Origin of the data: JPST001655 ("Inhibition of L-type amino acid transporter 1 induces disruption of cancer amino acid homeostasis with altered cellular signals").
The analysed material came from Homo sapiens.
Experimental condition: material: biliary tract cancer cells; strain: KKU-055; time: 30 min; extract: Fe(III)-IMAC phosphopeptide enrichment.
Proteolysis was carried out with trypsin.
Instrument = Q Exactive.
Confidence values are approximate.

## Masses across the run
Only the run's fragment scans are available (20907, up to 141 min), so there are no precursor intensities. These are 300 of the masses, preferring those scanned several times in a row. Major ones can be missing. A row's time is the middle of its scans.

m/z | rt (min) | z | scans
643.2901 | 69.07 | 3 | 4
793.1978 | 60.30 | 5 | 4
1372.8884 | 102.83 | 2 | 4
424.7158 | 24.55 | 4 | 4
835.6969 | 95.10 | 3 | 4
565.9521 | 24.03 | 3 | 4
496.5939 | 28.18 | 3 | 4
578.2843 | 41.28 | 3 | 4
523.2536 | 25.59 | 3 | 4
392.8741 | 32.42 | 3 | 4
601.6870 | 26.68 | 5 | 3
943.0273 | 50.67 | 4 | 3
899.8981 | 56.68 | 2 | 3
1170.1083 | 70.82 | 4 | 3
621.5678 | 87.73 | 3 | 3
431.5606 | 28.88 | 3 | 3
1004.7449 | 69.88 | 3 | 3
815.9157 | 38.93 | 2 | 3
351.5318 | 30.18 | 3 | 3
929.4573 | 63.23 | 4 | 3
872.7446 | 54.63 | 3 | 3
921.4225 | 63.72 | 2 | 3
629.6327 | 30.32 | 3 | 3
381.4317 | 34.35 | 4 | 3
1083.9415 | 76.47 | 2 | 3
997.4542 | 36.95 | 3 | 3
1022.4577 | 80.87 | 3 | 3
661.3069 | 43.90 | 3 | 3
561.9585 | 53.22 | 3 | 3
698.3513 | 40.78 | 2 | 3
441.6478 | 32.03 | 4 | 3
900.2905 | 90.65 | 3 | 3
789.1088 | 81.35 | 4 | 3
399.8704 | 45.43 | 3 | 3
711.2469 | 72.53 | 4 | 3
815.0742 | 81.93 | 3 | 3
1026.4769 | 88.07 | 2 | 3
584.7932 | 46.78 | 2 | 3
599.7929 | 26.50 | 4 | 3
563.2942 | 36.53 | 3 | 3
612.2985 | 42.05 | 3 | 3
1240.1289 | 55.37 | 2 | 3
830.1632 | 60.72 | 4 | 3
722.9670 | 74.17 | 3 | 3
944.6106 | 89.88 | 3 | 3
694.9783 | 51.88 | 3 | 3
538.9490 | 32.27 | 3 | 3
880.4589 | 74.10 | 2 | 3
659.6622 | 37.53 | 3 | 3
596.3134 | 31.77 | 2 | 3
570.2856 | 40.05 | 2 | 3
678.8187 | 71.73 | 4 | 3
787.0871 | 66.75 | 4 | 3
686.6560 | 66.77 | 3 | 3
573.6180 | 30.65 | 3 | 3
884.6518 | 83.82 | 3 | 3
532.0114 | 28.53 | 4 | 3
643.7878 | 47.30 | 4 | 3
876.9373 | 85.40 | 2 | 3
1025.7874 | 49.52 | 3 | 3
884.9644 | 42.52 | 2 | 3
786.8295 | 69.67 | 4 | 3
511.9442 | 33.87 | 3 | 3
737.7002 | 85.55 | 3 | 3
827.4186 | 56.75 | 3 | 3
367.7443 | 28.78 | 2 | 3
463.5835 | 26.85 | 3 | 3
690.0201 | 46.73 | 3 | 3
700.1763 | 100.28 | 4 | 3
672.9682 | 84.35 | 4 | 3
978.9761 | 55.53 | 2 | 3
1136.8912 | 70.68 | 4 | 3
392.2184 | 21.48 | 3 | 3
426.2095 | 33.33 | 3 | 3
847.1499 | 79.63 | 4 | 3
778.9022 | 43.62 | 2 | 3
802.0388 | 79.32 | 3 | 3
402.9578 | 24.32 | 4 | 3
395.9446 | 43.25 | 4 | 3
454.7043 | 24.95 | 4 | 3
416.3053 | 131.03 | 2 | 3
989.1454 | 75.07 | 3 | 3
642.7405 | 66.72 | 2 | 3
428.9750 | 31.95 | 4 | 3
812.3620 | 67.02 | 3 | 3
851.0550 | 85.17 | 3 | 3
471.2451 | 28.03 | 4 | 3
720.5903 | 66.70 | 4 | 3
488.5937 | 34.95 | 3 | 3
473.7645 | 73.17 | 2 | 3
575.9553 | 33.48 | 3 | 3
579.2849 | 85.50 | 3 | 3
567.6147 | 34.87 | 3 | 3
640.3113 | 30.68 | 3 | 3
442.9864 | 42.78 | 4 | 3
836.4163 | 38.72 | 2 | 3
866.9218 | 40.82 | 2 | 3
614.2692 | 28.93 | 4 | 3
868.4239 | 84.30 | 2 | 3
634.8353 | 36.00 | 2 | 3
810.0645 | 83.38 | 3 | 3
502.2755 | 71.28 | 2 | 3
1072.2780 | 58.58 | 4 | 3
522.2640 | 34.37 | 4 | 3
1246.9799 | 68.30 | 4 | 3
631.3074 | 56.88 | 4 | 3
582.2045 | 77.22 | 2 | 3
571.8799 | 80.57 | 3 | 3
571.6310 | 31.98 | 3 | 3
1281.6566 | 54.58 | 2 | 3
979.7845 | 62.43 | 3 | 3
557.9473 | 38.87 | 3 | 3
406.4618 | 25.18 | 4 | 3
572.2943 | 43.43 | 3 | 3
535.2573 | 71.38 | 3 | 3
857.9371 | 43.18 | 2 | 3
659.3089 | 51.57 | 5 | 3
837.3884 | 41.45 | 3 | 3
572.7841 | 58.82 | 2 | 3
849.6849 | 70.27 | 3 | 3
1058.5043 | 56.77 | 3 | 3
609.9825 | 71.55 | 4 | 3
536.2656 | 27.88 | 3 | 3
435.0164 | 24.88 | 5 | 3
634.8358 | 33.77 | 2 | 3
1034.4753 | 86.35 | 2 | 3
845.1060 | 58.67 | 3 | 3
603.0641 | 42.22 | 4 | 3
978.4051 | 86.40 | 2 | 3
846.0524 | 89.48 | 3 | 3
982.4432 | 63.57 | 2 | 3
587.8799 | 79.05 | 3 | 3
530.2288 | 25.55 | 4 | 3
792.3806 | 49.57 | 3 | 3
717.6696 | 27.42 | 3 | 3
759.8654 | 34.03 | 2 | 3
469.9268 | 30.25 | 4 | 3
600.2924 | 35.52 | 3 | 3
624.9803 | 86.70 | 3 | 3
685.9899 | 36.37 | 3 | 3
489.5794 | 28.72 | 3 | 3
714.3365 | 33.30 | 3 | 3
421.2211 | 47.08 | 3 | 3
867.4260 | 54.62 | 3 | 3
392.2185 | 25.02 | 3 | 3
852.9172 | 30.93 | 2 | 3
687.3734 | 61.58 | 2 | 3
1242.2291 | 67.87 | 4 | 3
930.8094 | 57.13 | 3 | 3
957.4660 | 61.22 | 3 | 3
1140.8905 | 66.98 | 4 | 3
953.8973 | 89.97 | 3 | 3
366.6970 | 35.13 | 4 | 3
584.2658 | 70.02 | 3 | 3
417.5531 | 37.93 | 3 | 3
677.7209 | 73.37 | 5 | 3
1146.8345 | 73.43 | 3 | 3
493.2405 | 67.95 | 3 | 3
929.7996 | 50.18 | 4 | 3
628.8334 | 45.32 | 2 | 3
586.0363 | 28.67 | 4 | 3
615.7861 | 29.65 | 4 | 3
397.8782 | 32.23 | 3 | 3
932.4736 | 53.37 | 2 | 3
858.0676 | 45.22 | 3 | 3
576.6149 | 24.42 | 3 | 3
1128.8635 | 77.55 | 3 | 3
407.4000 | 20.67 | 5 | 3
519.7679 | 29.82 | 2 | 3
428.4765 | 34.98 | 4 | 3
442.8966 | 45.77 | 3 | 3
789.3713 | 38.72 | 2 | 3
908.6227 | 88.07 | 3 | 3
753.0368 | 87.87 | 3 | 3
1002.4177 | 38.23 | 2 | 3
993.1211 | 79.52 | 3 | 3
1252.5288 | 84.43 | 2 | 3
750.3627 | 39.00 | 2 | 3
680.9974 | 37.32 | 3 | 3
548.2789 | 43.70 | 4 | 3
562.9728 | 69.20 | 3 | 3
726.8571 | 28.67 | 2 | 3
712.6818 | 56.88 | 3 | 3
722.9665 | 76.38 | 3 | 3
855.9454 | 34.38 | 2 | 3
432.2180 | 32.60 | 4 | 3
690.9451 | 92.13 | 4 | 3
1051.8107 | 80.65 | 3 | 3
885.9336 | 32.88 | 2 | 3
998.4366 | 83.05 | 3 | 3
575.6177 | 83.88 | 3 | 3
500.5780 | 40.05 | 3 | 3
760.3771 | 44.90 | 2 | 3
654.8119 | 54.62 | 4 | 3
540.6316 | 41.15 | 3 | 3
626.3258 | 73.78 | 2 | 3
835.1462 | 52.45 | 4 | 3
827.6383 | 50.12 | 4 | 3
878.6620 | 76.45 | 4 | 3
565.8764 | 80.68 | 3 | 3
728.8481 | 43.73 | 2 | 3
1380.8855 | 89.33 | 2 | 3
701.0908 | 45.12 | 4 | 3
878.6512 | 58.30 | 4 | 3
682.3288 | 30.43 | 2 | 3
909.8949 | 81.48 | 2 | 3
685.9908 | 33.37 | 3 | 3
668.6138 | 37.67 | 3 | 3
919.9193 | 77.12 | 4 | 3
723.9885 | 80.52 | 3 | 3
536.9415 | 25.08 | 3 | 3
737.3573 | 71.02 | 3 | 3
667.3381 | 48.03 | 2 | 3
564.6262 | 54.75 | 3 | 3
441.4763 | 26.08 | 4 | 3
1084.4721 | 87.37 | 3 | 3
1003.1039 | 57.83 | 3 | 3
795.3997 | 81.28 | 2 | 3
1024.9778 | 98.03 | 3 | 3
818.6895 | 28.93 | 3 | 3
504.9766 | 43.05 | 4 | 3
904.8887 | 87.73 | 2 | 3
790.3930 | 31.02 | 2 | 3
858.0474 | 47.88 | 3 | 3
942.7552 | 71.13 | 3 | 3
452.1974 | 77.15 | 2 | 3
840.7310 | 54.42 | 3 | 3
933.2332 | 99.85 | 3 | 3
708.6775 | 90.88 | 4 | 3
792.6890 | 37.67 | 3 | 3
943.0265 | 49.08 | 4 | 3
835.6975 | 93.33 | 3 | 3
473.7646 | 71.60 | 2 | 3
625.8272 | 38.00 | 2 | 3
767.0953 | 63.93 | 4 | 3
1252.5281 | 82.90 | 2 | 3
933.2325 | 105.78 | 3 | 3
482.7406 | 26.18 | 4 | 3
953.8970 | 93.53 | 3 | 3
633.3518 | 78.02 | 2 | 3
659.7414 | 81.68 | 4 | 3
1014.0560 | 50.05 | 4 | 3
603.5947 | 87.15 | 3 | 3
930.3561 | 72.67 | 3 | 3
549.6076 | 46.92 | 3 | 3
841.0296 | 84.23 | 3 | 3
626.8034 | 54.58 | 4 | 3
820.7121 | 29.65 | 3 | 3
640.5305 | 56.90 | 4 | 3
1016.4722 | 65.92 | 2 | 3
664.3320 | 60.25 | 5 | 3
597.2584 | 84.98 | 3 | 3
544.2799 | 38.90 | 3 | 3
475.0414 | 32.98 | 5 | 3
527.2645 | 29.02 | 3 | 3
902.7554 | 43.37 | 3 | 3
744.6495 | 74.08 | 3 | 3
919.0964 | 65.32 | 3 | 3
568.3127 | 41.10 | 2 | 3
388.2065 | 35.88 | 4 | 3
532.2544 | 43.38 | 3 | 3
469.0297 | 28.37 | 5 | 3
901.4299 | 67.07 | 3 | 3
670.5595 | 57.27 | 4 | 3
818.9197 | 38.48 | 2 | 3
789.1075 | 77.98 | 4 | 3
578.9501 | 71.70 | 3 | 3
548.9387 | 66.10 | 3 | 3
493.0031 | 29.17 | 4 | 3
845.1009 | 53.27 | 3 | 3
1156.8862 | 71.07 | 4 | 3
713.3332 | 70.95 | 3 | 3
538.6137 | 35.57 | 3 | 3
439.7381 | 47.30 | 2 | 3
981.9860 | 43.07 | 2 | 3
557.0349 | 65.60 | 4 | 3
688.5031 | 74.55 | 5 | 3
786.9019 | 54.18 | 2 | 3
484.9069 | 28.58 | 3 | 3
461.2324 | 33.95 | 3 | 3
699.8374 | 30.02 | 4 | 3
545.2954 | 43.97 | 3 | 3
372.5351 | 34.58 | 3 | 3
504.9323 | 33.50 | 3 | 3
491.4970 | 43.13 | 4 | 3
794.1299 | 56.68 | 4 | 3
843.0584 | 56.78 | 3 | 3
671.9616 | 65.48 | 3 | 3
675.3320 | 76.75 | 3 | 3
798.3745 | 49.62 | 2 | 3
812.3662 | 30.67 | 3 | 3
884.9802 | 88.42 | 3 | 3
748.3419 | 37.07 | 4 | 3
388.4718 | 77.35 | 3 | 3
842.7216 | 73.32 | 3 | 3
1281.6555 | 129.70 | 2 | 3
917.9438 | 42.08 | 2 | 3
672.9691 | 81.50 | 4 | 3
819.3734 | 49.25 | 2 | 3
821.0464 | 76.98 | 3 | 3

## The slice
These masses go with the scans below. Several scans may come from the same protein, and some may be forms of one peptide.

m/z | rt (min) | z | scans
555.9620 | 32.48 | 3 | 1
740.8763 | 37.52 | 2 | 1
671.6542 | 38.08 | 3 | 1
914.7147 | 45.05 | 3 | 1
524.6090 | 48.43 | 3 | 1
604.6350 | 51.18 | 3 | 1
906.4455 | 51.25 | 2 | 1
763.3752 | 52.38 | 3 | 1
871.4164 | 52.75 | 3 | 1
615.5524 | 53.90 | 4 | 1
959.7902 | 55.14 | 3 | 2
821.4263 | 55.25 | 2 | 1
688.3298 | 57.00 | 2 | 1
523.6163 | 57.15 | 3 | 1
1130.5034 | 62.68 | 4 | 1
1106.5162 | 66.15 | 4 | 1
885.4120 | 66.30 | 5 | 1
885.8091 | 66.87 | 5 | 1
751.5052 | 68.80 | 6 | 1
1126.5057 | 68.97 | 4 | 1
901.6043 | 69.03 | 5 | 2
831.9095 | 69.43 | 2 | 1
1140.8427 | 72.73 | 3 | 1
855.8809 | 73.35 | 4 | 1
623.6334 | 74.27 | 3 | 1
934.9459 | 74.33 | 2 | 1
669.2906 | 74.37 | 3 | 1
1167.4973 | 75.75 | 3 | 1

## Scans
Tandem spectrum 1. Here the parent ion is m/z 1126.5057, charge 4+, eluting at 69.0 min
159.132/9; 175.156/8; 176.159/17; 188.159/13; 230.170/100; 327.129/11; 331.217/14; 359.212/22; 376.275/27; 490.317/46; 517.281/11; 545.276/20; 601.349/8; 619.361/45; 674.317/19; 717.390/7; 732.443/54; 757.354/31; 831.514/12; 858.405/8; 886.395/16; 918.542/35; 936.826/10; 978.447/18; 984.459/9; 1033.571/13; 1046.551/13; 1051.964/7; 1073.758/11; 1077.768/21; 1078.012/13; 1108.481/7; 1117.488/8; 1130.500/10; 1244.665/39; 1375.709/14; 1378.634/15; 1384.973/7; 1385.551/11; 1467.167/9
Suggested sequence: (tmt)-EGEET(ph)EGS(ph)EEDDK(tmt)ENDK(tmt)TEEMPNDSVLENK(tmt) (low); (tmt)-EGEET(ph)EGSEEDDK(tmt)ENDK(tmt)T(ph)EEMPNDSVLENK(tmt) (very low); (tmt)-EGEETEGS(ph)EEDDK(tmt)ENDK(tmt)T(ph)EEMPNDSVLENK(tmt) (very low)
Source protein: Nuclear autoantigenic sperm protein (NASP, P49321)
Explained peaks (top candidate): 376.275: y1; 490.317: y2; 619.361: y3; 732.443: y4; 831.514: y5; 918.542: y6; 1033.571: y7; 1244.665: y9; 1375.709: y10; 1046.551: y14^2; 359.212: b1; 545.276: b3; 674.317: b4; 601.349: y3-H2O; 757.354: b5-H3PO4; 886.395: b6-H3PO4; 331.217: a1; 327.129: internal PND; 230.170: tag ion

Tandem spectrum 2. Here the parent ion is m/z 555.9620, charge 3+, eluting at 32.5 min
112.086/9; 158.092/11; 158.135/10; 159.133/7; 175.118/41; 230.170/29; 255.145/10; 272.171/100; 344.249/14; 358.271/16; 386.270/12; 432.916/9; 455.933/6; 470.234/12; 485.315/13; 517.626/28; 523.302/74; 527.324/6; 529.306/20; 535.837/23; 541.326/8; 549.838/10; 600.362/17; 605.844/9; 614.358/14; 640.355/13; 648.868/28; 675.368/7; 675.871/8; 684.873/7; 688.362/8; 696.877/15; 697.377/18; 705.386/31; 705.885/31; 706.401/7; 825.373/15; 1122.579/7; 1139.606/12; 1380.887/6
Suggested sequence: (tmt)-RK(tmt)PEEES(ph)PR (very high)
Source protein: Nuclear autoantigenic sperm protein (NASP, P49321)
Explained peaks: 175.118: y1; 272.171: y2; 386.270: b1; 485.315: b4^2; 549.838: b5^2; 614.358: b6^2; 158.092: y1-NH3; 255.145: y2-NH3; 470.234: y4-H3PO4; 825.373: y7-H3PO4; 541.326: b5-NH3^2; 605.844: b6-NH3^2; 648.868: b7-H3PO4^2; 523.302: p-H3PO4^3; 112.086: R-NH3 immonium; 230.170: tag ion

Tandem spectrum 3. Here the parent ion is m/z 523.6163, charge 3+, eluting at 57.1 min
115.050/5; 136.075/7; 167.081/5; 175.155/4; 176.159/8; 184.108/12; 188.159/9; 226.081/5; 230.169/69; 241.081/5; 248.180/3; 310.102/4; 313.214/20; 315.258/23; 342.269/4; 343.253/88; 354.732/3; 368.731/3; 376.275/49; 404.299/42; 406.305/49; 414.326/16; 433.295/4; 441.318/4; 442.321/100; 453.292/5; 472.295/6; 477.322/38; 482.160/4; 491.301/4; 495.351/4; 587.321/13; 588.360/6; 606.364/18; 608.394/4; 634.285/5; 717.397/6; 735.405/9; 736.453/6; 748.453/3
Suggested sequence: (tmt)-LVPS(ph)QEETK(tmt) (very high)
Source protein: Nuclear autoantigenic sperm protein (NASP, P49321)
Explained peaks: 376.275: y1; 477.322: y2; 606.364: y3; 735.405: y4; 343.253: b1; 442.321: b2; 717.397: y4-H2O; 608.394: b4-H3PO4; 736.453: b5-H3PO4; 315.258: a1; 414.326: a2; 230.169: tag ion

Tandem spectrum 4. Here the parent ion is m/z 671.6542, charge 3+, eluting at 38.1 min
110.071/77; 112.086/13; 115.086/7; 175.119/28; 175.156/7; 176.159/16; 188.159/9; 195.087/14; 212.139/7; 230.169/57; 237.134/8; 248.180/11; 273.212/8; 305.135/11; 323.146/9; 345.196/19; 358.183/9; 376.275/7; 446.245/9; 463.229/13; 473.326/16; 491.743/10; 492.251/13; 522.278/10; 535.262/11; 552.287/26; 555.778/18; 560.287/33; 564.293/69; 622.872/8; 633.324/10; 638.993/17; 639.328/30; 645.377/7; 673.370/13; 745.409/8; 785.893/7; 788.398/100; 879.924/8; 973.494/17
Suggested sequence: (tmt)-DTNIDHGQPRPPS(ph)NR (very high)
Source protein: Transcription intermediary factor 1-alpha (TRIM24, O15164)
Explained peaks: 175.119: y1; 345.196: b1; 446.245: b2; 560.287: b3; 673.370: b4; 788.398: b5; 463.229: b6^2; 491.743: b7^2; 358.183: y3-H3PO4; 552.287: y5-H3PO4; 564.293: y10-H3PO4^2; 785.893: y14-H3PO4^2; 645.377: a4; 638.993: p-H3PO4^3; 195.087: internal HG; 323.146: internal HGQ; 110.071: H immonium; 112.086: R-NH3 immonium; 230.169: tag ion; 639.328: p-H3PO4^3+i

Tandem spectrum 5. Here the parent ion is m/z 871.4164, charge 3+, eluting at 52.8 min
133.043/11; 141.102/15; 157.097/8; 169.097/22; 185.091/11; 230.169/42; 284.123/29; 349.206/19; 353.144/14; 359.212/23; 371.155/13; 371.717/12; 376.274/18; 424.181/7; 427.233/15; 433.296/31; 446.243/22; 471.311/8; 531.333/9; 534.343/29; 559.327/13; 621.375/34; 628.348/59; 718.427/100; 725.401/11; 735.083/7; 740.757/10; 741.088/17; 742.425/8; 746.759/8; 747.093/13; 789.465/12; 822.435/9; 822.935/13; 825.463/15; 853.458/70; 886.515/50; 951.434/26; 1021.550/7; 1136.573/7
Suggested sequence: (tmt)-ESIS(ph)PQPADSAC(cam)SSPAPSTGK(tmt) (very high)
Source protein: Sentrin-specific protease 6 (SENP6, Q9GZR1)
Explained peaks: 376.274: y1; 433.296: y2; 534.343: y3; 621.375: y4; 718.427: y5; 789.465: y6; 886.515: y7; 359.212: b1; 446.243: b2; 559.327: b3; 951.434: b6; 628.348: b4-H3PO4; 725.401: b5-H3PO4; 853.458: b6-H3PO4; 1021.550: b8-H3PO4; 1136.573: b9-H3PO4; 531.333: a3; 141.102: internal PA-CO; 157.097: internal SP-CO; 169.097: internal PA; 185.091: internal SP; 284.123: internal PAD; 371.155: internal PADS; 133.043: C(cam) immonium; 230.169: tag ion

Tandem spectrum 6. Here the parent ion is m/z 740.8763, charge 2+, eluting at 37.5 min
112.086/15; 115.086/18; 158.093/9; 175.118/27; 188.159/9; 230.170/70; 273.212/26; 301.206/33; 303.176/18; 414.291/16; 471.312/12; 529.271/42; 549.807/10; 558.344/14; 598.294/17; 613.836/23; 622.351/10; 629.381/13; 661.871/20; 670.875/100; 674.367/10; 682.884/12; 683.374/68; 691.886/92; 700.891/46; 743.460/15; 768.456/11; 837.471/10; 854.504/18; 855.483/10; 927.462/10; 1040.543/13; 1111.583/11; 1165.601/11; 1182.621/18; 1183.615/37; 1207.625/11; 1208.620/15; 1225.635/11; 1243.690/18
Suggested sequence: (tmt)-ALGSARS(ph)PEGAR (very high)
Source protein: G protein-regulated inducer of neurite outgrowth 1 (GPRIN1, Q7Z2K8)
Explained peaks: 175.118: y1; 303.176: y3; 529.271: y5; 301.206: b1; 414.291: b2; 471.312: b3; 558.344: b4; 629.381: b5; 158.093: y1-NH3; 598.294: y6-H3PO4; 768.456: b6-NH3; 854.504: b7-H3PO4; 273.212: a1; 691.886: p-H3PO4^2; 112.086: R-NH3 immonium; 230.170: tag ion

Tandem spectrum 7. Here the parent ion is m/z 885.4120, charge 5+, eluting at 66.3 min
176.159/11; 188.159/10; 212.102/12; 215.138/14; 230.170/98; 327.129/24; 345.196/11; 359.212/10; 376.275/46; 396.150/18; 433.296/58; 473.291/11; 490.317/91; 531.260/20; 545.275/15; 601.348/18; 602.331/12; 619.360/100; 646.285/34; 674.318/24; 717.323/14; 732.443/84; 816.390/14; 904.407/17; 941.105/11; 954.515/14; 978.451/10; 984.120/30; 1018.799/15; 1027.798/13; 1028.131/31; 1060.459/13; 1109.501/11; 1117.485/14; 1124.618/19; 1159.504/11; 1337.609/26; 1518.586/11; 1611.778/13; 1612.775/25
Suggested sequence: (tmt)-EGEETEGS(ph)EEDDK(tmt)ENDK(tmt)TEEMPNDSVLENK(tmt) (moderate); (tmt)-EGEETEGSEEDDK(tmt)ENDK(tmt)TEEMPNDS(ph)VLENK(tmt) (very low); (tmt)-EGEET(ph)EGSEEDDK(tmt)ENDK(tmt)TEEMPNDSVLENK(tmt) (very low)
Source protein: Nuclear autoantigenic sperm protein (NASP, P49321)
Explained peaks (top candidate): 376.275: y1; 490.317: y2; 619.360: y3; 732.443: y4; 359.212: b1; 545.275: b3; 674.318: b4; 904.407: b6; 1060.459: b21^3; 473.291: y2-NH3; 601.348: y3-H2O; 602.331: y3-NH3; 1518.586: b12-H3PO4; 1117.485: b16-H3PO4^2; 212.102: internal PN; 327.129: internal PND; 230.170: tag ion
Further peaks fit a co-eluting peptide: (tmt)-DADDAVYELDGK(tmt) [z=2] - 433.296: y2; 531.260: b3; 646.285: b4; 717.323: b5; 816.390: b6

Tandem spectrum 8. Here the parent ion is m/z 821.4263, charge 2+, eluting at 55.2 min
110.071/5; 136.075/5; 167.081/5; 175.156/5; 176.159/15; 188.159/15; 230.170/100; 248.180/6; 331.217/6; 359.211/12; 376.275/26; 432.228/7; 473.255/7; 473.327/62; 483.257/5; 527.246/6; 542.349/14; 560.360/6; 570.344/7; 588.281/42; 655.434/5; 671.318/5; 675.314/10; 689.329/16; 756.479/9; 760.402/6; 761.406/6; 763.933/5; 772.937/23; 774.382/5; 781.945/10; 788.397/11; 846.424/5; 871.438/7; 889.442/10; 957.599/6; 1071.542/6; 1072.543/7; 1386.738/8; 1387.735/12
Suggested sequence: (tmt)-ENDTVTIS(ph)PK(tmt) (very high)
Source protein: Transcription factor 20 (TCF20, Q9UGU0)
Explained peaks: 376.275: y1; 473.327: y2; 359.211: b1; 473.255: b2; 588.281: b3; 689.329: b4; 788.397: b5; 889.442: b6; 542.349: y3-H3PO4; 655.434: y4-H3PO4; 756.479: y5-H3PO4; 671.318: b4-H2O; 871.438: b6-H2O; 1071.542: b8-H3PO4; 331.217: a1; 760.402: a5; 230.170: tag ion; 1072.543: b8-H3PO4+i

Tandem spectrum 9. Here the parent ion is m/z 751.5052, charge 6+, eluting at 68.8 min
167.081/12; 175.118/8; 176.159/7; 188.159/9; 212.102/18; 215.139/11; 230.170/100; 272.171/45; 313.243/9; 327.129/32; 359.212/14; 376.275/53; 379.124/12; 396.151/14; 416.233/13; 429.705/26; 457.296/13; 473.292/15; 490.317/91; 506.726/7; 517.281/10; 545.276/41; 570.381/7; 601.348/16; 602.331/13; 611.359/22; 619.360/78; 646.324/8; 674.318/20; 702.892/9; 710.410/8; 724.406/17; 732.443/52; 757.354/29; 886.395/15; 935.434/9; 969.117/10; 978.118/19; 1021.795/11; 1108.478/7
Suggested sequence: (tmt)-EGEET(ph)EGSEEDDK(tmt)ENDK(tmt)TEEMPNDS(ph)VLENK(tmt) via the M+1 peak (very low); (tmt)-EGEETEGS(ph)EEDDK(tmt)ENDK(tmt)TEEMPNDS(ph)VLENK(tmt) via the M+1 peak (very low); (tmt)-EGEET(ph)EGS(ph)EEDDK(tmt)ENDK(tmt)TEEMPNDSVLENK(tmt) via the M+1 peak (very low); (tmt)-EGEET(ph)EGSEEDDK(tmt)ENDK(tmt)T(ph)EEMPNDSVLENK(tmt) via the M+1 peak (very low)
Source protein: Nuclear autoantigenic sperm protein (NASP, P49321), if the peptide is right
Explained peaks (top candidate): 376.275: y1; 490.317: y2; 619.360: y3; 732.443: y4; 359.212: b1; 416.233: b2; 545.276: b3; 674.318: b4; 473.292: y2-NH3; 601.348: y3-H2O; 602.331: y3-NH3; 757.354: b5-H3PO4; 886.395: b6-H3PO4; 517.281: a3; 646.324: a4; 212.102: internal PN; 327.129: internal PND; 230.170: tag ion

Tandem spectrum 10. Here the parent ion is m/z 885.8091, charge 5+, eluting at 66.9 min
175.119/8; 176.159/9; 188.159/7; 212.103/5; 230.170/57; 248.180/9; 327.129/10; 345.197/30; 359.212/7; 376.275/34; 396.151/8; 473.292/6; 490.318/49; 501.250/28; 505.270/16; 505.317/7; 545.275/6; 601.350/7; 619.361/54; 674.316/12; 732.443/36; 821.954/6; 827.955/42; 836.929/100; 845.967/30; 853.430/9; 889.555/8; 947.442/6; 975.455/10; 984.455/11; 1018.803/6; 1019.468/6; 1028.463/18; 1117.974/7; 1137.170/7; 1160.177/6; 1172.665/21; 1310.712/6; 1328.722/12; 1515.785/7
Suggested sequence: (tmt)-EGEET(ph)EGSEEDDK(tmt)ENDK(tmt)TEEMPNDSVLENK(tmt) via the M+2 peak (very low); (tmt)-EGEETEGSEEDDK(tmt)ENDK(tmt)TEEMPNDS(ph)VLENK(tmt) via the M+2 peak (very low); (tmt)-EGEETEGS(ph)EEDDK(tmt)ENDK(tmt)TEEMPNDSVLENK(tmt) via the M+2 peak (very low)
Source protein: Nuclear autoantigenic sperm protein (NASP, P49321), if the peptide is right
Explained peaks (top candidate): 376.275: y1; 490.318: y2; 619.361: y3; 732.443: y4; 359.212: b1; 545.275: b3; 674.316: b4; 473.292: y2-NH3; 601.350: y3-H2O; 327.129: internal PND; 230.170: tag ion

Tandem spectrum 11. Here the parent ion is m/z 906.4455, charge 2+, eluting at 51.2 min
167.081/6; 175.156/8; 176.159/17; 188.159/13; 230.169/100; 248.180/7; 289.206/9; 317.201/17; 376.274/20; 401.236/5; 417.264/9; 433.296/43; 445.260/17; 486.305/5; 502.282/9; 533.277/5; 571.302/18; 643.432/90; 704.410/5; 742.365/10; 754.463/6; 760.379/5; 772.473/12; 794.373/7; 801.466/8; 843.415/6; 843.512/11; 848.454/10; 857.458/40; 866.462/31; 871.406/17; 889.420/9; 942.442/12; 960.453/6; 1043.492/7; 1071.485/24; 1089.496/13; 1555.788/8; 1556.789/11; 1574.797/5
Suggested sequence: (tmt)-SQGS(ph)GNEAEPLGK(tmt) (high)
Source protein: SPATS2-like protein (SPATS2L, Q9NUQ6)
Explained peaks: 376.274: y1; 433.296: y2; 643.432: y4; 772.473: y5; 843.512: y6; 317.201: b1; 445.260: b2; 502.282: b3; 754.463: y5-H2O; 571.302: b4-H3PO4; 742.365: b6-H3PO4; 871.406: b7-H3PO4; 942.442: b8-H3PO4; 1071.485: b9-H3PO4; 289.206: a1; 417.264: a2; 857.458: p-H3PO4^2; 230.169: tag ion

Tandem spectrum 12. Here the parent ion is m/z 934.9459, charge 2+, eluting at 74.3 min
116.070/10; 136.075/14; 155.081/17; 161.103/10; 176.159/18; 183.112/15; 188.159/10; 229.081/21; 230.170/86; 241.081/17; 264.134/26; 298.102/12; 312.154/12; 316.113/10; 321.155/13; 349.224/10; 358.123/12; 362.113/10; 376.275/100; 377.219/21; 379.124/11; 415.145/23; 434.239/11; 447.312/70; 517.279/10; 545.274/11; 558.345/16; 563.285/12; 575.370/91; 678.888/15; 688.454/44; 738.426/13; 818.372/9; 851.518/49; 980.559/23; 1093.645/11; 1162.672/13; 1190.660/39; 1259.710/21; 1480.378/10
Suggested sequence: (ac)-GEEGPPS(ph)LEYIQAK(tmt) (very high)
Source protein: Phosphatidylinositol-3,5-bisphosphate 3-phosphatase MTMR4 (MTMR4, Q9NYA4)
Explained peaks: 376.275: y1; 447.312: y2; 575.370: y3; 688.454: y4; 851.518: y5; 980.559: y6; 1093.645: y7; 229.081: b2; 358.123: b3; 415.145: b4; 558.345: y3-NH3; 1162.672: y8-H3PO4; 1259.710: y9-H3PO4; 678.888: y10-H3PO4^2; 155.081: internal GP; 298.102: internal EEG-H2O; 316.113: internal EEG; 362.113: internal PPS(ph); 136.075: Y immonium; 230.170: tag ion

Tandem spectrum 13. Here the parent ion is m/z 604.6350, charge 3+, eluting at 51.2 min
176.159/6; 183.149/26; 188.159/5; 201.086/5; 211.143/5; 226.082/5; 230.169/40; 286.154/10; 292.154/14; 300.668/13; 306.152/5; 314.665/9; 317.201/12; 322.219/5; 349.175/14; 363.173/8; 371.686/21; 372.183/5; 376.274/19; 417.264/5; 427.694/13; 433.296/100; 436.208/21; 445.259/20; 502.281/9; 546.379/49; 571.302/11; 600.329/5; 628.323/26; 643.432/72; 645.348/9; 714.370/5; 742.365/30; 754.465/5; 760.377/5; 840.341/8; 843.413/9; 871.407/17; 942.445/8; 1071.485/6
The same neutral mass as scan 11, in a different charge state and at about the same time. Shared peaks include scan 11's b1, b2, b3, y1, y2 and y4.
Suggested sequence: (tmt)-SQGS(ph)GNEAEPLGK(tmt) (very high)
Source protein: SPATS2-like protein (SPATS2L, Q9NUQ6)
Explained peaks: 376.274: y1; 433.296: y2; 546.379: y3; 643.432: y4; 322.219: y4^2; 317.201: b1; 445.259: b2; 502.281: b3; 840.341: b6; 754.465: y5-H2O; 571.302: b4-H3PO4; 628.323: b5-H3PO4; 742.365: b6-H3PO4; 871.407: b7-H3PO4; 942.445: b8-H3PO4; 1071.485: b9-H3PO4; 417.264: a2; 183.149: internal PL-CO; 201.086: internal EA; 211.143: internal PL; 230.169: tag ion

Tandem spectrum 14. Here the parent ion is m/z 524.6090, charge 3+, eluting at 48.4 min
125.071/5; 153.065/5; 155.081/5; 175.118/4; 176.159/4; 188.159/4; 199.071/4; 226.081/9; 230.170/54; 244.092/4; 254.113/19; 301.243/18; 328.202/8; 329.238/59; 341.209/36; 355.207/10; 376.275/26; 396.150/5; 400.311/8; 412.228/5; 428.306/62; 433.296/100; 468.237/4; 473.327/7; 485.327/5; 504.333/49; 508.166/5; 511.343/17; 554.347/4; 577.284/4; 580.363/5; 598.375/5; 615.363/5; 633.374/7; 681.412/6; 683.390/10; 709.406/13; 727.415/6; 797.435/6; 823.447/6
Suggested sequence: (tmt)-VVT(ph)SENEAGK(tmt) (moderate); (tmt)-VVTS(ph)ENEAGK(tmt) (very low)
Source protein: Nuclear autoantigenic sperm protein (NASP, P49321)
Explained peaks (top candidate): 376.275: y1; 433.296: y2; 504.333: y3; 633.374: y4; 329.238: b1; 428.306: b2; 615.363: y4-H2O; 511.343: b3-H3PO4; 598.375: b4-H3PO4; 727.415: b5-H3PO4; 301.243: a1; 400.311: a2; 226.081: internal EN-H2O; 244.092: internal EN; 230.170: tag ion

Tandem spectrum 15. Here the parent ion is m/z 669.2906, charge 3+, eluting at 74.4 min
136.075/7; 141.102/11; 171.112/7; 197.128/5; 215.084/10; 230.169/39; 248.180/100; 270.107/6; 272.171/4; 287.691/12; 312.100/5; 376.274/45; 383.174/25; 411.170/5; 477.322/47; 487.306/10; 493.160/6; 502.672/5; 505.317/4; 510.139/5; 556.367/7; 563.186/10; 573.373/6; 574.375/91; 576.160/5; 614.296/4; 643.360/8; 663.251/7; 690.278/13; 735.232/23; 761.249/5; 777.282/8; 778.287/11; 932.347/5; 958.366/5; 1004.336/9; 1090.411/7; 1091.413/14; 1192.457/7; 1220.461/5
Suggested sequence: no peptide assigned

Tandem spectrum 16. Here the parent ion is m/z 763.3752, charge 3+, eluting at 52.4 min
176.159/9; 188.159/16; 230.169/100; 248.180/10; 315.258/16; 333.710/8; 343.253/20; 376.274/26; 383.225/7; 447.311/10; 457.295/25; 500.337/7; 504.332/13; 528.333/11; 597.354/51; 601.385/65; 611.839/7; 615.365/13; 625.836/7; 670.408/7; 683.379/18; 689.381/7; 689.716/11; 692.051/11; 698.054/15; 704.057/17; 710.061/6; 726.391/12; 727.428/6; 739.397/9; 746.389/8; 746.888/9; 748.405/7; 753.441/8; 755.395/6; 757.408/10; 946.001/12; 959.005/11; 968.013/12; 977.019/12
Suggested sequence: (tmt)-LNAS(ph)PAAREEATS(ph)PGAK(tmt) (high)
Source protein: Transcription factor 20 (TCF20, Q9UGU0)
Explained peaks: 376.274: y1; 447.311: y2; 504.332: y3; 601.385: y4; 343.253: b1; 457.295: b2; 528.333: b3; 670.408: y5-H3PO4; 748.405: y13-H3PO4^2; 597.354: b4-H3PO4; 625.836: b10-H3PO4^2; 315.258: a1; 500.337: a3; 230.169: tag ion

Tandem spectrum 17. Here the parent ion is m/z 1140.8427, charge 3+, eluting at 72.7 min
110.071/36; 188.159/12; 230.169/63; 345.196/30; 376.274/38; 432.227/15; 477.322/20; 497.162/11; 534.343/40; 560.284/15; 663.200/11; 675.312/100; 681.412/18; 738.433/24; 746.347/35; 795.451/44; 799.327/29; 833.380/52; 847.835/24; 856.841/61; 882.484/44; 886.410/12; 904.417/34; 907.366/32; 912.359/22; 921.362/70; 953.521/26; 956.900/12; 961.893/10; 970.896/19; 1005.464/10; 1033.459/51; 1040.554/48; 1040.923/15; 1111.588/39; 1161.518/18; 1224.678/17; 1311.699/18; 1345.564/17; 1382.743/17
Suggested sequence: (tmt)-DSQDASAEQS(ph)DHDDEVASLASASGGFGTK(tmt) (very high)
Source protein: Enhancer of mRNA-decapping protein 4 (EDC4, Q6P2E9)
Explained peaks: 376.274: y1; 477.322: y2; 534.343: y3; 681.412: y4; 738.433: y5; 795.451: y6; 882.484: y7; 953.521: y8; 1040.554: y9; 1111.588: y10; 1224.678: y11; 1311.699: y12; 1382.743: y13; 345.196: b1; 432.227: b2; 560.284: b3; 675.312: b4; 746.347: b5; 833.380: b6; 904.417: b7; 1033.459: b8; 1161.518: b9; 886.410: b7-H2O; 1345.564: b11-H3PO4; 799.327: b13-H3PO4^2; 856.841: b14-H3PO4^2; 921.362: b15-H3PO4^2; 970.896: b16-H3PO4^2; 1005.464: a8; 497.162: internal HDDE; 110.071: H immonium; 230.169: tag ion

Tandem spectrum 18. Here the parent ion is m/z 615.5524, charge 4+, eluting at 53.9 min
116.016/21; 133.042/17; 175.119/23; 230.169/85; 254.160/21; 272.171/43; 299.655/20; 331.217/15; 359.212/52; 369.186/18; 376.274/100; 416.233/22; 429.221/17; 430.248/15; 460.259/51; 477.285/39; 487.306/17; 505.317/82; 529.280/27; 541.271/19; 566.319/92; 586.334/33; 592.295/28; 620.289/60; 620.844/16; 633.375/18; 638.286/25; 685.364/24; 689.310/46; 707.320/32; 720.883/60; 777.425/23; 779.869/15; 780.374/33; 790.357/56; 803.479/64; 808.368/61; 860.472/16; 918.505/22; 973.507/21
Suggested sequence: (tmt)-ETC(cam)STLAES(ph)PRN(deam)GLQEK(tmt) (high)
Source protein: Enhancer of mRNA-decapping protein 4 (EDC4, Q6P2E9)
Explained peaks: 376.274: y1; 505.317: y2; 633.375: y3; 803.479: y5; 918.505: y6; 586.334: y8^2; 359.212: b1; 460.259: b2; 620.289: b3; 707.320: b4; 808.368: b5; 487.306: y2-H2O; 620.844: y9-H3PO4^2; 685.364: y10-H3PO4^2; 720.883: y11-H3PO4^2; 777.425: y12-H3PO4^2; 689.310: b4-H2O; 790.357: b5-H2O; 779.869: b12-H3PO4^2; 331.217: a1; 592.295: a3; 780.374: a5; 254.160: internal PR; 369.186: internal PRN(deam); 133.042: C(cam) immonium; 230.169: tag ion

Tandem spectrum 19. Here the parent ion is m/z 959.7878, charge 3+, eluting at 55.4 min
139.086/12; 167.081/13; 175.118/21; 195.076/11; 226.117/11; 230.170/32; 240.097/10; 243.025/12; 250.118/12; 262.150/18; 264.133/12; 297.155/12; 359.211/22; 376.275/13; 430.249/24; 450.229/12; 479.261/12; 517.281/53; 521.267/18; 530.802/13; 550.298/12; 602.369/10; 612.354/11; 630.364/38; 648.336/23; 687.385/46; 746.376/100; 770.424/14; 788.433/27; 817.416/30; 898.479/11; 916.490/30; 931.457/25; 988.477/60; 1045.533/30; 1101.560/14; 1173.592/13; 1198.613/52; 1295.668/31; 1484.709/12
Suggested sequence: (tmt)-EASLGTQEQNQS(ph)PPLGNAPQASTSR (very high)
Source protein: KN motif and ankyrin repeat domain-containing protein 4 (KANK4, Q5T7N3)
Explained peaks: 175.118: y1; 262.150: y2; 450.229: y4; 521.267: y5; 746.376: y7; 817.416: y8; 931.457: y9; 988.477: y10; 1101.560: y11; 1198.613: y12; 1295.668: y13; 648.336: y13^2; 359.211: b1; 430.249: b2; 517.281: b3; 630.364: b4; 687.385: b5; 788.433: b6; 916.490: b7; 1045.533: b8; 1173.592: b9; 612.354: b4-H2O; 770.424: b6-H2O; 898.479: b7-H2O; 1484.709: b12-H3PO4; 602.369: a4; 226.117: internal PQ; 297.155: internal APQ; 479.261: internal PPLGN; 550.298: internal PPLGNA; 230.170: tag ion

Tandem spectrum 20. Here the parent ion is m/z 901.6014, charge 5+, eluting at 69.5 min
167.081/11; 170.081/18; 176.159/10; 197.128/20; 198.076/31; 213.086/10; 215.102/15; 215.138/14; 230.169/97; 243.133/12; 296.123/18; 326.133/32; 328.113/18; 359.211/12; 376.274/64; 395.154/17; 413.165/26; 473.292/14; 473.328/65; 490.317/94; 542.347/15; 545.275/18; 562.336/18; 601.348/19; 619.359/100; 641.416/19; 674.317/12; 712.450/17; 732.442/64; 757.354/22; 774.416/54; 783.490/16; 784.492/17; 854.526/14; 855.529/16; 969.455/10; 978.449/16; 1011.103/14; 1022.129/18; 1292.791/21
Suggested sequence: (tmt)-EGEET(ph)EGSEEDDK(tmt)ENDK(tmt)TEEMPNDS(ph)VLENK(tmt) via the M+1 peak (very low); (tmt)-EGEET(ph)EGS(ph)EEDDK(tmt)ENDK(tmt)TEEMPNDSVLENK(tmt) via the M+1 peak (very low); (tmt)-EGEET(ph)EGSEEDDK(tmt)ENDK(tmt)T(ph)EEMPNDSVLENK(tmt) via the M+1 peak (very low); (tmt)-EGEETEGS(ph)EEDDK(tmt)ENDK(tmt)TEEMPNDS(ph)VLENK(tmt) via the M+1 peak (very low)
Source protein: Nuclear autoantigenic sperm protein (NASP, P49321), if the peptide is right
Explained peaks (top candidate): 376.274: y1; 490.317: y2; 619.359: y3; 732.442: y4; 359.211: b1; 545.275: b3; 674.317: b4; 473.292: y2-NH3; 601.348: y3-H2O; 757.354: b5-H3PO4; 230.169: tag ion

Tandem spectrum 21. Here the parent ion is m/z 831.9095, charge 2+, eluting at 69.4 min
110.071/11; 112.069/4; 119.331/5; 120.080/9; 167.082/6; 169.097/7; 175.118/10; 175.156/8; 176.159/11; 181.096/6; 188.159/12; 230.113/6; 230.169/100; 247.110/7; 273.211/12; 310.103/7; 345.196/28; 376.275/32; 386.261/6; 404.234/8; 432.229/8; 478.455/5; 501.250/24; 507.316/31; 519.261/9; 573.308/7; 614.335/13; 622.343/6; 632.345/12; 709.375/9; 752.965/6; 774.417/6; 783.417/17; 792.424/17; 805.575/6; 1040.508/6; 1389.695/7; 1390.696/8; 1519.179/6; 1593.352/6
Suggested sequence: (tmt)-DSSLLES(ph)DMK(tmt) (high); (tmt)-DSS(ph)LLESDMK(tmt) (very low)
Source protein: Nuclear valosin-containing protein-like (NVL, O15381)
Explained peaks (top candidate): 376.275: y1; 507.316: y2; 622.343: y3; 345.196: b1; 432.229: b2; 519.261: b3; 632.345: b4; 501.250: b3-H2O; 614.335: b4-H2O; 404.234: a2; 230.169: tag ion

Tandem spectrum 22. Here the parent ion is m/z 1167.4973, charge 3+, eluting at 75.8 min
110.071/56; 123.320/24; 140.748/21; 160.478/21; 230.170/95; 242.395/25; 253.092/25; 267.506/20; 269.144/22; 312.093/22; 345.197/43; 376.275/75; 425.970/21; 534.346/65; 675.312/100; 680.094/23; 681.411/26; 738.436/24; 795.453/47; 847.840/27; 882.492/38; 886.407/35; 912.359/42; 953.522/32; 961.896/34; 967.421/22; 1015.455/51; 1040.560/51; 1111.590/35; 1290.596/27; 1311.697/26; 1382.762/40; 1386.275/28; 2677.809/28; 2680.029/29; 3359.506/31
Compared with scan 17, the neutral mass is about 79.96 Da heavier. The peaks in common include that scan's y5, y6, y7, y8, y9, y10, y12 and y13.
Suggested sequence: (tmt)-DSQDAS(ph)AEQS(ph)DHDDEVASLASASGGFGTK(tmt) (high)
Source protein: Enhancer of mRNA-decapping protein 4 (EDC4, Q6P2E9)
Explained peaks: 376.275: y1; 534.346: y3; 681.411: y4; 738.436: y5; 795.453: y6; 882.492: y7; 953.522: y8; 1040.560: y9; 1111.590: y10; 1311.697: y12; 1382.762: y13; 345.197: b1; 675.312: b4; 886.407: b7-H3PO4; 1015.455: b8-H3PO4; 253.092: internal DH; 110.071: H immonium; 230.170: tag ion

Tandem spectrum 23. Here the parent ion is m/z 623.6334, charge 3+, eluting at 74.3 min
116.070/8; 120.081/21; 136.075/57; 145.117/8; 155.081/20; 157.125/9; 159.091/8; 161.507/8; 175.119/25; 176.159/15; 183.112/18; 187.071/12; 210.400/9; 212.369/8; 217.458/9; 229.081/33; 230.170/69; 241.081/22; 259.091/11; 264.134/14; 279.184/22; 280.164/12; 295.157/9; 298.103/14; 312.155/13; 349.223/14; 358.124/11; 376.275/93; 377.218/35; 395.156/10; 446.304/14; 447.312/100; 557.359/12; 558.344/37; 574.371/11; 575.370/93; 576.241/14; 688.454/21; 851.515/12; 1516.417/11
Same neutral mass as scan 12, in a different charge state and at about the same time. Shared peaks include that scan's b2, b3, y1, y2, y3, y4 and y5.
Suggested sequence: (ac)-GEEGPPS(ph)LEYIQAK(tmt) (very high)
Source protein: Phosphatidylinositol-3,5-bisphosphate 3-phosphatase MTMR4 (MTMR4, Q9NYA4)
Explained peaks: 376.275: y1; 447.312: y2; 575.370: y3; 688.454: y4; 851.515: y5; 229.081: b2; 358.124: b3; 557.359: y3-H2O; 558.344: y3-NH3; 155.081: internal GP; 187.071: internal EG; 241.081: internal EE-H2O; 259.091: internal EE; 136.075: Y immonium; 230.170: tag ion

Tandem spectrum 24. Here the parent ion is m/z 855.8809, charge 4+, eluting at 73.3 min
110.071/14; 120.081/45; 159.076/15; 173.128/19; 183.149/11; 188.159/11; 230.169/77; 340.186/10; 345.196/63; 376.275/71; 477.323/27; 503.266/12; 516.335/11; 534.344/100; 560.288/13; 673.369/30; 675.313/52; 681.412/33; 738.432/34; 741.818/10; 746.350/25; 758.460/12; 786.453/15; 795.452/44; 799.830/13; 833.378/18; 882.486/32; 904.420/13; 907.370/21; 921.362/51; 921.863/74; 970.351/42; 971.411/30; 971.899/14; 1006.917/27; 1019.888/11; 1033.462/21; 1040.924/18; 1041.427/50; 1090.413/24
The same neutral mass as scan 17, at another charge. The peaks in common include scan 17's b8, y1, y2, y3, y4, y5, y6 and y7.
Suggested sequence: (tmt)-DSQDASAEQS(ph)DHDDEVASLASASGGFGTK(tmt) (very high)
Source protein: Enhancer of mRNA-decapping protein 4 (EDC4, Q6P2E9)
Explained peaks: 376.275: y1; 477.323: y2; 534.344: y3; 681.412: y4; 738.432: y5; 795.452: y6; 882.486: y7; 345.196: b1; 560.288: b3; 675.313: b4; 746.350: b5; 833.378: b6; 904.420: b7; 1033.462: b8; 970.351: b15^2; 1019.888: b16^2; 516.335: y3-H2O; 741.818: b12-H3PO4^2; 921.362: b15-H3PO4^2; 1090.413: b18-NH3^2; 159.076: internal AS; 110.071: H immonium; 120.081: F immonium; 230.169: tag ion; 921.863: b15-H3PO4^2+i

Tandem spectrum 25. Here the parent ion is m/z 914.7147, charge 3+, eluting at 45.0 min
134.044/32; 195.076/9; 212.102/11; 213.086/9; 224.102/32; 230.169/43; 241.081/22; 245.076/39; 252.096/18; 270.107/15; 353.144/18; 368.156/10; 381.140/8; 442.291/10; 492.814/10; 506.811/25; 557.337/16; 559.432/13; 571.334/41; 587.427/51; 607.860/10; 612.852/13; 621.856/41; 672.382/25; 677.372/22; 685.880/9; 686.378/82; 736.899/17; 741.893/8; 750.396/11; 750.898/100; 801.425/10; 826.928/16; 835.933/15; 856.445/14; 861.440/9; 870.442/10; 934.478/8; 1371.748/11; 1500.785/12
Suggested sequence: (tmt)-K(tmt)PAQEETEETS(ph)SQES(ph)AEED (low); (tmt)-K(tmt)PAQEETEETS(ph)S(ph)QESAEED (very low); (tmt)-K(tmt)PAQEETEET(ph)SSQES(ph)AEED (very low); (tmt)-K(tmt)PAQEETEETSS(ph)QES(ph)AEED (very low)
Source protein: High mobility group protein HMGI-C (HMGA2, P52926)
Explained peaks (top candidate): 134.044: y1; 587.427: b1; 442.291: b4^2; 506.811: b5^2; 571.334: b6^2; 621.856: b7^2; 1371.748: b8; 686.378: b8^2; 1500.785: b9; 750.898: b9^2; 801.425: b10^2; 245.076: y2-H2O; 612.852: b7-H2O^2; 677.372: b8-H2O^2; 741.893: b9-H2O^2; 835.933: b11-H3PO4^2; 559.432: a1; 230.169: tag ion

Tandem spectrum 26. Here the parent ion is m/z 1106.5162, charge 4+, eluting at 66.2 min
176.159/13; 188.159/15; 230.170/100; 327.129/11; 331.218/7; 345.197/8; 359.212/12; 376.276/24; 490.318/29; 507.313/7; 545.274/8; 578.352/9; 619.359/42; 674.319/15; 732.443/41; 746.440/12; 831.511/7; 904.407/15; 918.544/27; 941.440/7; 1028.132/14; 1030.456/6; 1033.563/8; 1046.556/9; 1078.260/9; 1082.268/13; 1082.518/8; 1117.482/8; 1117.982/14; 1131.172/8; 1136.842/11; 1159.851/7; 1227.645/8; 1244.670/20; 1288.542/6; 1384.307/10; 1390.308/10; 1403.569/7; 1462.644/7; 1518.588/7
Suggested sequence: (tmt)-EGEETEGS(ph)EEDDK(tmt)ENDK(tmt)TEEMPNDSVLENK(tmt) (high)
Source protein: Nuclear autoantigenic sperm protein (NASP, P49321)
Explained peaks: 376.276: y1; 490.318: y2; 619.359: y3; 732.443: y4; 831.511: y5; 918.544: y6; 1033.563: y7; 1244.670: y9; 1046.556: y14^2; 359.212: b1; 545.274: b3; 674.319: b4; 904.407: b6; 1227.645: y9-NH3; 1030.456: b8-H3PO4; 1288.542: b10-H3PO4; 1403.569: b11-H3PO4; 1518.588: b12-H3PO4; 1117.482: b16-H3PO4^2; 331.218: a1; 327.129: internal PND; 230.170: tag ion; 1117.982: b16-H3PO4^2+i

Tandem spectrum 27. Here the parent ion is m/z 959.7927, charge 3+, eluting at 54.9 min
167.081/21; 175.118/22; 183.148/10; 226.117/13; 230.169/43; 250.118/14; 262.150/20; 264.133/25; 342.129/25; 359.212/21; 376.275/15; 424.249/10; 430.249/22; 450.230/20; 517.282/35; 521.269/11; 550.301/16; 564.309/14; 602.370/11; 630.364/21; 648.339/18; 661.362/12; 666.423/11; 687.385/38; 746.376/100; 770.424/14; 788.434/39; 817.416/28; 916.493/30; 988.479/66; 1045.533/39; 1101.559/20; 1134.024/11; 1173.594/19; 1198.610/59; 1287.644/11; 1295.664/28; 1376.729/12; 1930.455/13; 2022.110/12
The same precursor as scan 19. Recurring here: scan 19's y5, y7, y8, y10, y11, y12, y13 and y13^2.
Suggested sequence: (tmt)-EASLGTQEQNQS(ph)PPLGNAPQASTSR (very high)
Source protein: KN motif and ankyrin repeat domain-containing protein 4 (KANK4, Q5T7N3)
Explained peaks: 175.118: y1; 262.150: y2; 450.230: y4; 521.269: y5; 746.376: y7; 817.416: y8; 988.479: y10; 1101.559: y11; 1198.610: y12; 1295.664: y13; 648.339: y13^2; 359.212: b1; 430.249: b2; 517.282: b3; 630.364: b4; 687.385: b5; 788.434: b6; 916.493: b7; 1045.533: b8; 1173.594: b9; 1287.644: b10; 770.424: b6-H2O; 602.370: a4; 226.117: internal PQ; 550.301: internal PPLGNA; 230.169: tag ion

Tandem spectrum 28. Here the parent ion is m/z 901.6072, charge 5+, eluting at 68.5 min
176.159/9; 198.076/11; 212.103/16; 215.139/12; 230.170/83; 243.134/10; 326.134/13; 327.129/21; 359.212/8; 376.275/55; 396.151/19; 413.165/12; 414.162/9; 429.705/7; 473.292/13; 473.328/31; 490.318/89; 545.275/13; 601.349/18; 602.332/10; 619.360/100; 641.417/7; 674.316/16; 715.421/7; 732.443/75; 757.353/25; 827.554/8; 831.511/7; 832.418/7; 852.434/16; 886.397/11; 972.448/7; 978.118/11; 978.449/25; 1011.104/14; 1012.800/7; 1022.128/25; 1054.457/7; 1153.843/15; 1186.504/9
Suggested sequence: (tmt)-EGEET(ph)EGSEEDDK(tmt)ENDK(tmt)TEEMPNDS(ph)VLENK(tmt) via the M+1 peak (very low); (tmt)-EGEET(ph)EGS(ph)EEDDK(tmt)ENDK(tmt)TEEMPNDSVLENK(tmt) via the M+1 peak (very low); (tmt)-EGEETEGS(ph)EEDDK(tmt)ENDK(tmt)TEEMPNDS(ph)VLENK(tmt) via the M+1 peak (very low); (tmt)-EGEET(ph)EGSEEDDK(tmt)ENDK(tmt)T(ph)EEMPNDSVLENK(tmt) via the M+1 peak (very low)
Source protein: Nuclear autoantigenic sperm protein (NASP, P49321), if the peptide is right
Explained peaks (top candidate): 376.275: y1; 490.318: y2; 619.360: y3; 732.443: y4; 831.511: y5; 359.212: b1; 545.275: b3; 674.316: b4; 473.292: y2-NH3; 601.349: y3-H2O; 602.332: y3-NH3; 715.421: y4-NH3; 757.353: b5-H3PO4; 886.397: b6-H3PO4; 212.103: internal PN; 215.139: internal LE-CO; 243.134: internal LE; 327.129: internal PND; 230.170: tag ion

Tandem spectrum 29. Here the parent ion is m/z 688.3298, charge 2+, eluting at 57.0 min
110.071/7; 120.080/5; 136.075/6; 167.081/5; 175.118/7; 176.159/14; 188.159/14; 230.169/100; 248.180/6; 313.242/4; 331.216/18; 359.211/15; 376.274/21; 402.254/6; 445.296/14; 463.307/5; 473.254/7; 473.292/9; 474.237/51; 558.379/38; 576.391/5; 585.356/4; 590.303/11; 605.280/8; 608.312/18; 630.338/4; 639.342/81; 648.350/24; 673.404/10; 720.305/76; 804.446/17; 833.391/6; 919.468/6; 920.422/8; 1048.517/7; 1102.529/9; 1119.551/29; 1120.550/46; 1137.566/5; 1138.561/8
Suggested sequence: (tmt)-EDMDIS(ph)K(tmt) (very high)
Source protein: Nuclear autoantigenic sperm protein (NASP, P49321)
Explained peaks: 376.274: y1; 359.211: b1; 474.237: b2; 605.280: b3; 720.305: b4; 833.391: b5; 445.296: y2-H3PO4; 558.379: y3-H3PO4; 673.404: y4-H3PO4; 804.446: y5-H3PO4; 919.468: y6-H3PO4; 331.216: a1; 639.342: p-H3PO4^2; 230.169: tag ion

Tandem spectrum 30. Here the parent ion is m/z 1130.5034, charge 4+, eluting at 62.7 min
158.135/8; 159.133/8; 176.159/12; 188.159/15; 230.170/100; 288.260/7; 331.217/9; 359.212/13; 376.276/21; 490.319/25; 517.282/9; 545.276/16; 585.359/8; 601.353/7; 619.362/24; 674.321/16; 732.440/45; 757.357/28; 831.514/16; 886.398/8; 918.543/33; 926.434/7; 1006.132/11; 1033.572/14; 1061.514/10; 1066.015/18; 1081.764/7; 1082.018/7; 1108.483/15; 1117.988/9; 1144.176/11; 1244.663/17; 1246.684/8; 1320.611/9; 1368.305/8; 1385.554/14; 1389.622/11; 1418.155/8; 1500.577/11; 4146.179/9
Suggested sequence: (tmt)-EGEET(ph)EGS(ph)EEDDK(tmt)ENDK(tmt)TEEM(ox)PNDSVLENK(tmt) (low); (tmt)-EGEET(ph)EGSEEDDK(tmt)ENDK(tmt)T(ph)EEM(ox)PNDSVLENK(tmt) (very low); (tmt)-EGEETEGS(ph)EEDDK(tmt)ENDK(tmt)T(ph)EEM(ox)PNDSVLENK(tmt) (very low)
Source protein: Nuclear autoantigenic sperm protein (NASP, P49321)
Explained peaks (top candidate): 376.276: y1; 490.319: y2; 619.362: y3; 732.440: y4; 831.514: y5; 918.543: y6; 1033.572: y7; 517.282: y7^2; 1244.663: y9; 1061.514: y21^3; 359.212: b1; 545.276: b3; 674.321: b4; 601.353: y3-H2O; 757.357: b5-H3PO4; 886.398: b6-H3PO4; 331.217: a1; 230.170: tag ion

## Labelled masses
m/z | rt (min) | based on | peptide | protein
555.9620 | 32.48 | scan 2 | (tmt)-RK(tmt)PEEES(ph)PR | NASP
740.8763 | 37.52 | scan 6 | (tmt)-ALGSARS(ph)PEGAR | GPRIN1
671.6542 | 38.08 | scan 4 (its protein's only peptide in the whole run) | (tmt)-DTNIDHGQPRPPS(ph)NR | TRIM24 (rests on one peptide)
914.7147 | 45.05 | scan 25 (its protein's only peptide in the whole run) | (tmt)-K(tmt)PAQEETEETS(ph)SQES(ph)AEED (site uncertain) | HMGA2 (rests on one peptide)
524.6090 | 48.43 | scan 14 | (tmt)-VVT(ph)SENEAGK(tmt) (site uncertain) | NASP
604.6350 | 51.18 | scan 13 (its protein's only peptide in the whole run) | (tmt)-SQGS(ph)GNEAEPLGK(tmt) | SPATS2L (rests on one peptide)
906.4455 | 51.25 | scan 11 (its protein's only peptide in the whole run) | (tmt)-SQGS(ph)GNEAEPLGK(tmt) | SPATS2L (rests on one peptide)
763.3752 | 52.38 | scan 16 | (tmt)-LNAS(ph)PAAREEATS(ph)PGAK(tmt) | TCF20
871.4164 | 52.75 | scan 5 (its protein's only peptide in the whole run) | (tmt)-ESIS(ph)PQPADSAC(cam)SSPAPSTGK(tmt) | SENP6 (rests on one peptide)
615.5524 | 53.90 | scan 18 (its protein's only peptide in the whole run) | (tmt)-ETC(cam)STLAES(ph)PRN(deam)GLQEK(tmt) | EDC4 (rests on one peptide)
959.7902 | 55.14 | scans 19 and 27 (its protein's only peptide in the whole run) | (tmt)-EASLGTQEQNQS(ph)PPLGNAPQASTSR | KANK4 (rests on one peptide)
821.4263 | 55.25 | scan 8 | (tmt)-ENDTVTIS(ph)PK(tmt) | TCF20
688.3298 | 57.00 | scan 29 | (tmt)-EDMDIS(ph)K(tmt) | NASP
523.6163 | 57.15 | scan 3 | (tmt)-LVPS(ph)QEETK(tmt) | NASP
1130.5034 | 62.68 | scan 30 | (tmt)-EGEET(ph)EGS(ph)EEDDK(tmt)ENDK(tmt)TEEM(ox)PNDSVLENK(tmt) (site uncertain) | NASP
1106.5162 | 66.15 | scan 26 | (tmt)-EGEETEGS(ph)EEDDK(tmt)ENDK(tmt)TEEMPNDSVLENK(tmt) | NASP
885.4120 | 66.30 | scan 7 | (tmt)-EGEETEGS(ph)EEDDK(tmt)ENDK(tmt)TEEMPNDSVLENK(tmt) (site uncertain) | NASP
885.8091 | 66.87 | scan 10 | (tmt)-EGEET(ph)EGSEEDDK(tmt)ENDK(tmt)TEEMPNDSVLENK(tmt) via the M+2 peak (only a guess) | NASP, if the peptide is right
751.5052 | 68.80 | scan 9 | (tmt)-EGEET(ph)EGSEEDDK(tmt)ENDK(tmt)TEEMPNDS(ph)VLENK(tmt) via the M+1 peak (only a guess) | NASP, if the peptide is right
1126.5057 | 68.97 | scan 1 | (tmt)-EGEET(ph)EGS(ph)EEDDK(tmt)ENDK(tmt)TEEMPNDSVLENK(tmt) (site uncertain) | NASP
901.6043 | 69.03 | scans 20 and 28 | (tmt)-EGEET(ph)EGSEEDDK(tmt)ENDK(tmt)TEEMPNDS(ph)VLENK(tmt) via the M+1 peak (only a guess) | NASP, if the peptide is right
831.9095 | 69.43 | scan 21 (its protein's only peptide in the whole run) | (tmt)-DSSLLES(ph)DMK(tmt) (site uncertain) | NVL (rests on one peptide)
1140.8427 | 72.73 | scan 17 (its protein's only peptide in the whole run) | (tmt)-DSQDASAEQS(ph)DHDDEVASLASASGGFGTK(tmt) | EDC4 (rests on one peptide)
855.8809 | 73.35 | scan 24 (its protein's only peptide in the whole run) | (tmt)-DSQDASAEQS(ph)DHDDEVASLASASGGFGTK(tmt) | EDC4 (rests on one peptide)
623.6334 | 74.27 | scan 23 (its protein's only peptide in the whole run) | (ac)-GEEGPPS(ph)LEYIQAK(tmt) | MTMR4 (rests on one peptide)
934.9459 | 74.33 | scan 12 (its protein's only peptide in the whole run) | (ac)-GEEGPPS(ph)LEYIQAK(tmt) | MTMR4 (rests on one peptide)
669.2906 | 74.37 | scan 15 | no label | -
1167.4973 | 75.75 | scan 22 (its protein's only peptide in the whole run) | (tmt)-DSQDAS(ph)AEQS(ph)DHDDEVASLASASGGFGTK(tmt) | EDC4 (rests on one peptide)

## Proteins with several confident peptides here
- Scans 1, 2, 3, 7, 14, 26, 29 and 30: 5 peptides of Nuclear autoantigenic sperm protein (NASP, P49321). These scans cover residues 184-190, 318-327, 418-426, 473-502 and 720-728 of its 788 residues. Scans 9, 10, 20 and 28 may belong here too.
- Scans 8 and 16: 2 peptides of Transcription factor 20 (TCF20, Q9UGU0). These scans cover residues 571-587 and 1515-1524 of its 1960 residues.
- Scans 17, 18, 22 and 24: 2 peptides of Enhancer of mRNA-decapping protein 4 (EDC4, Q6P2E9). These scans cover residues 836-852 and 870-898 of its 1401 residues.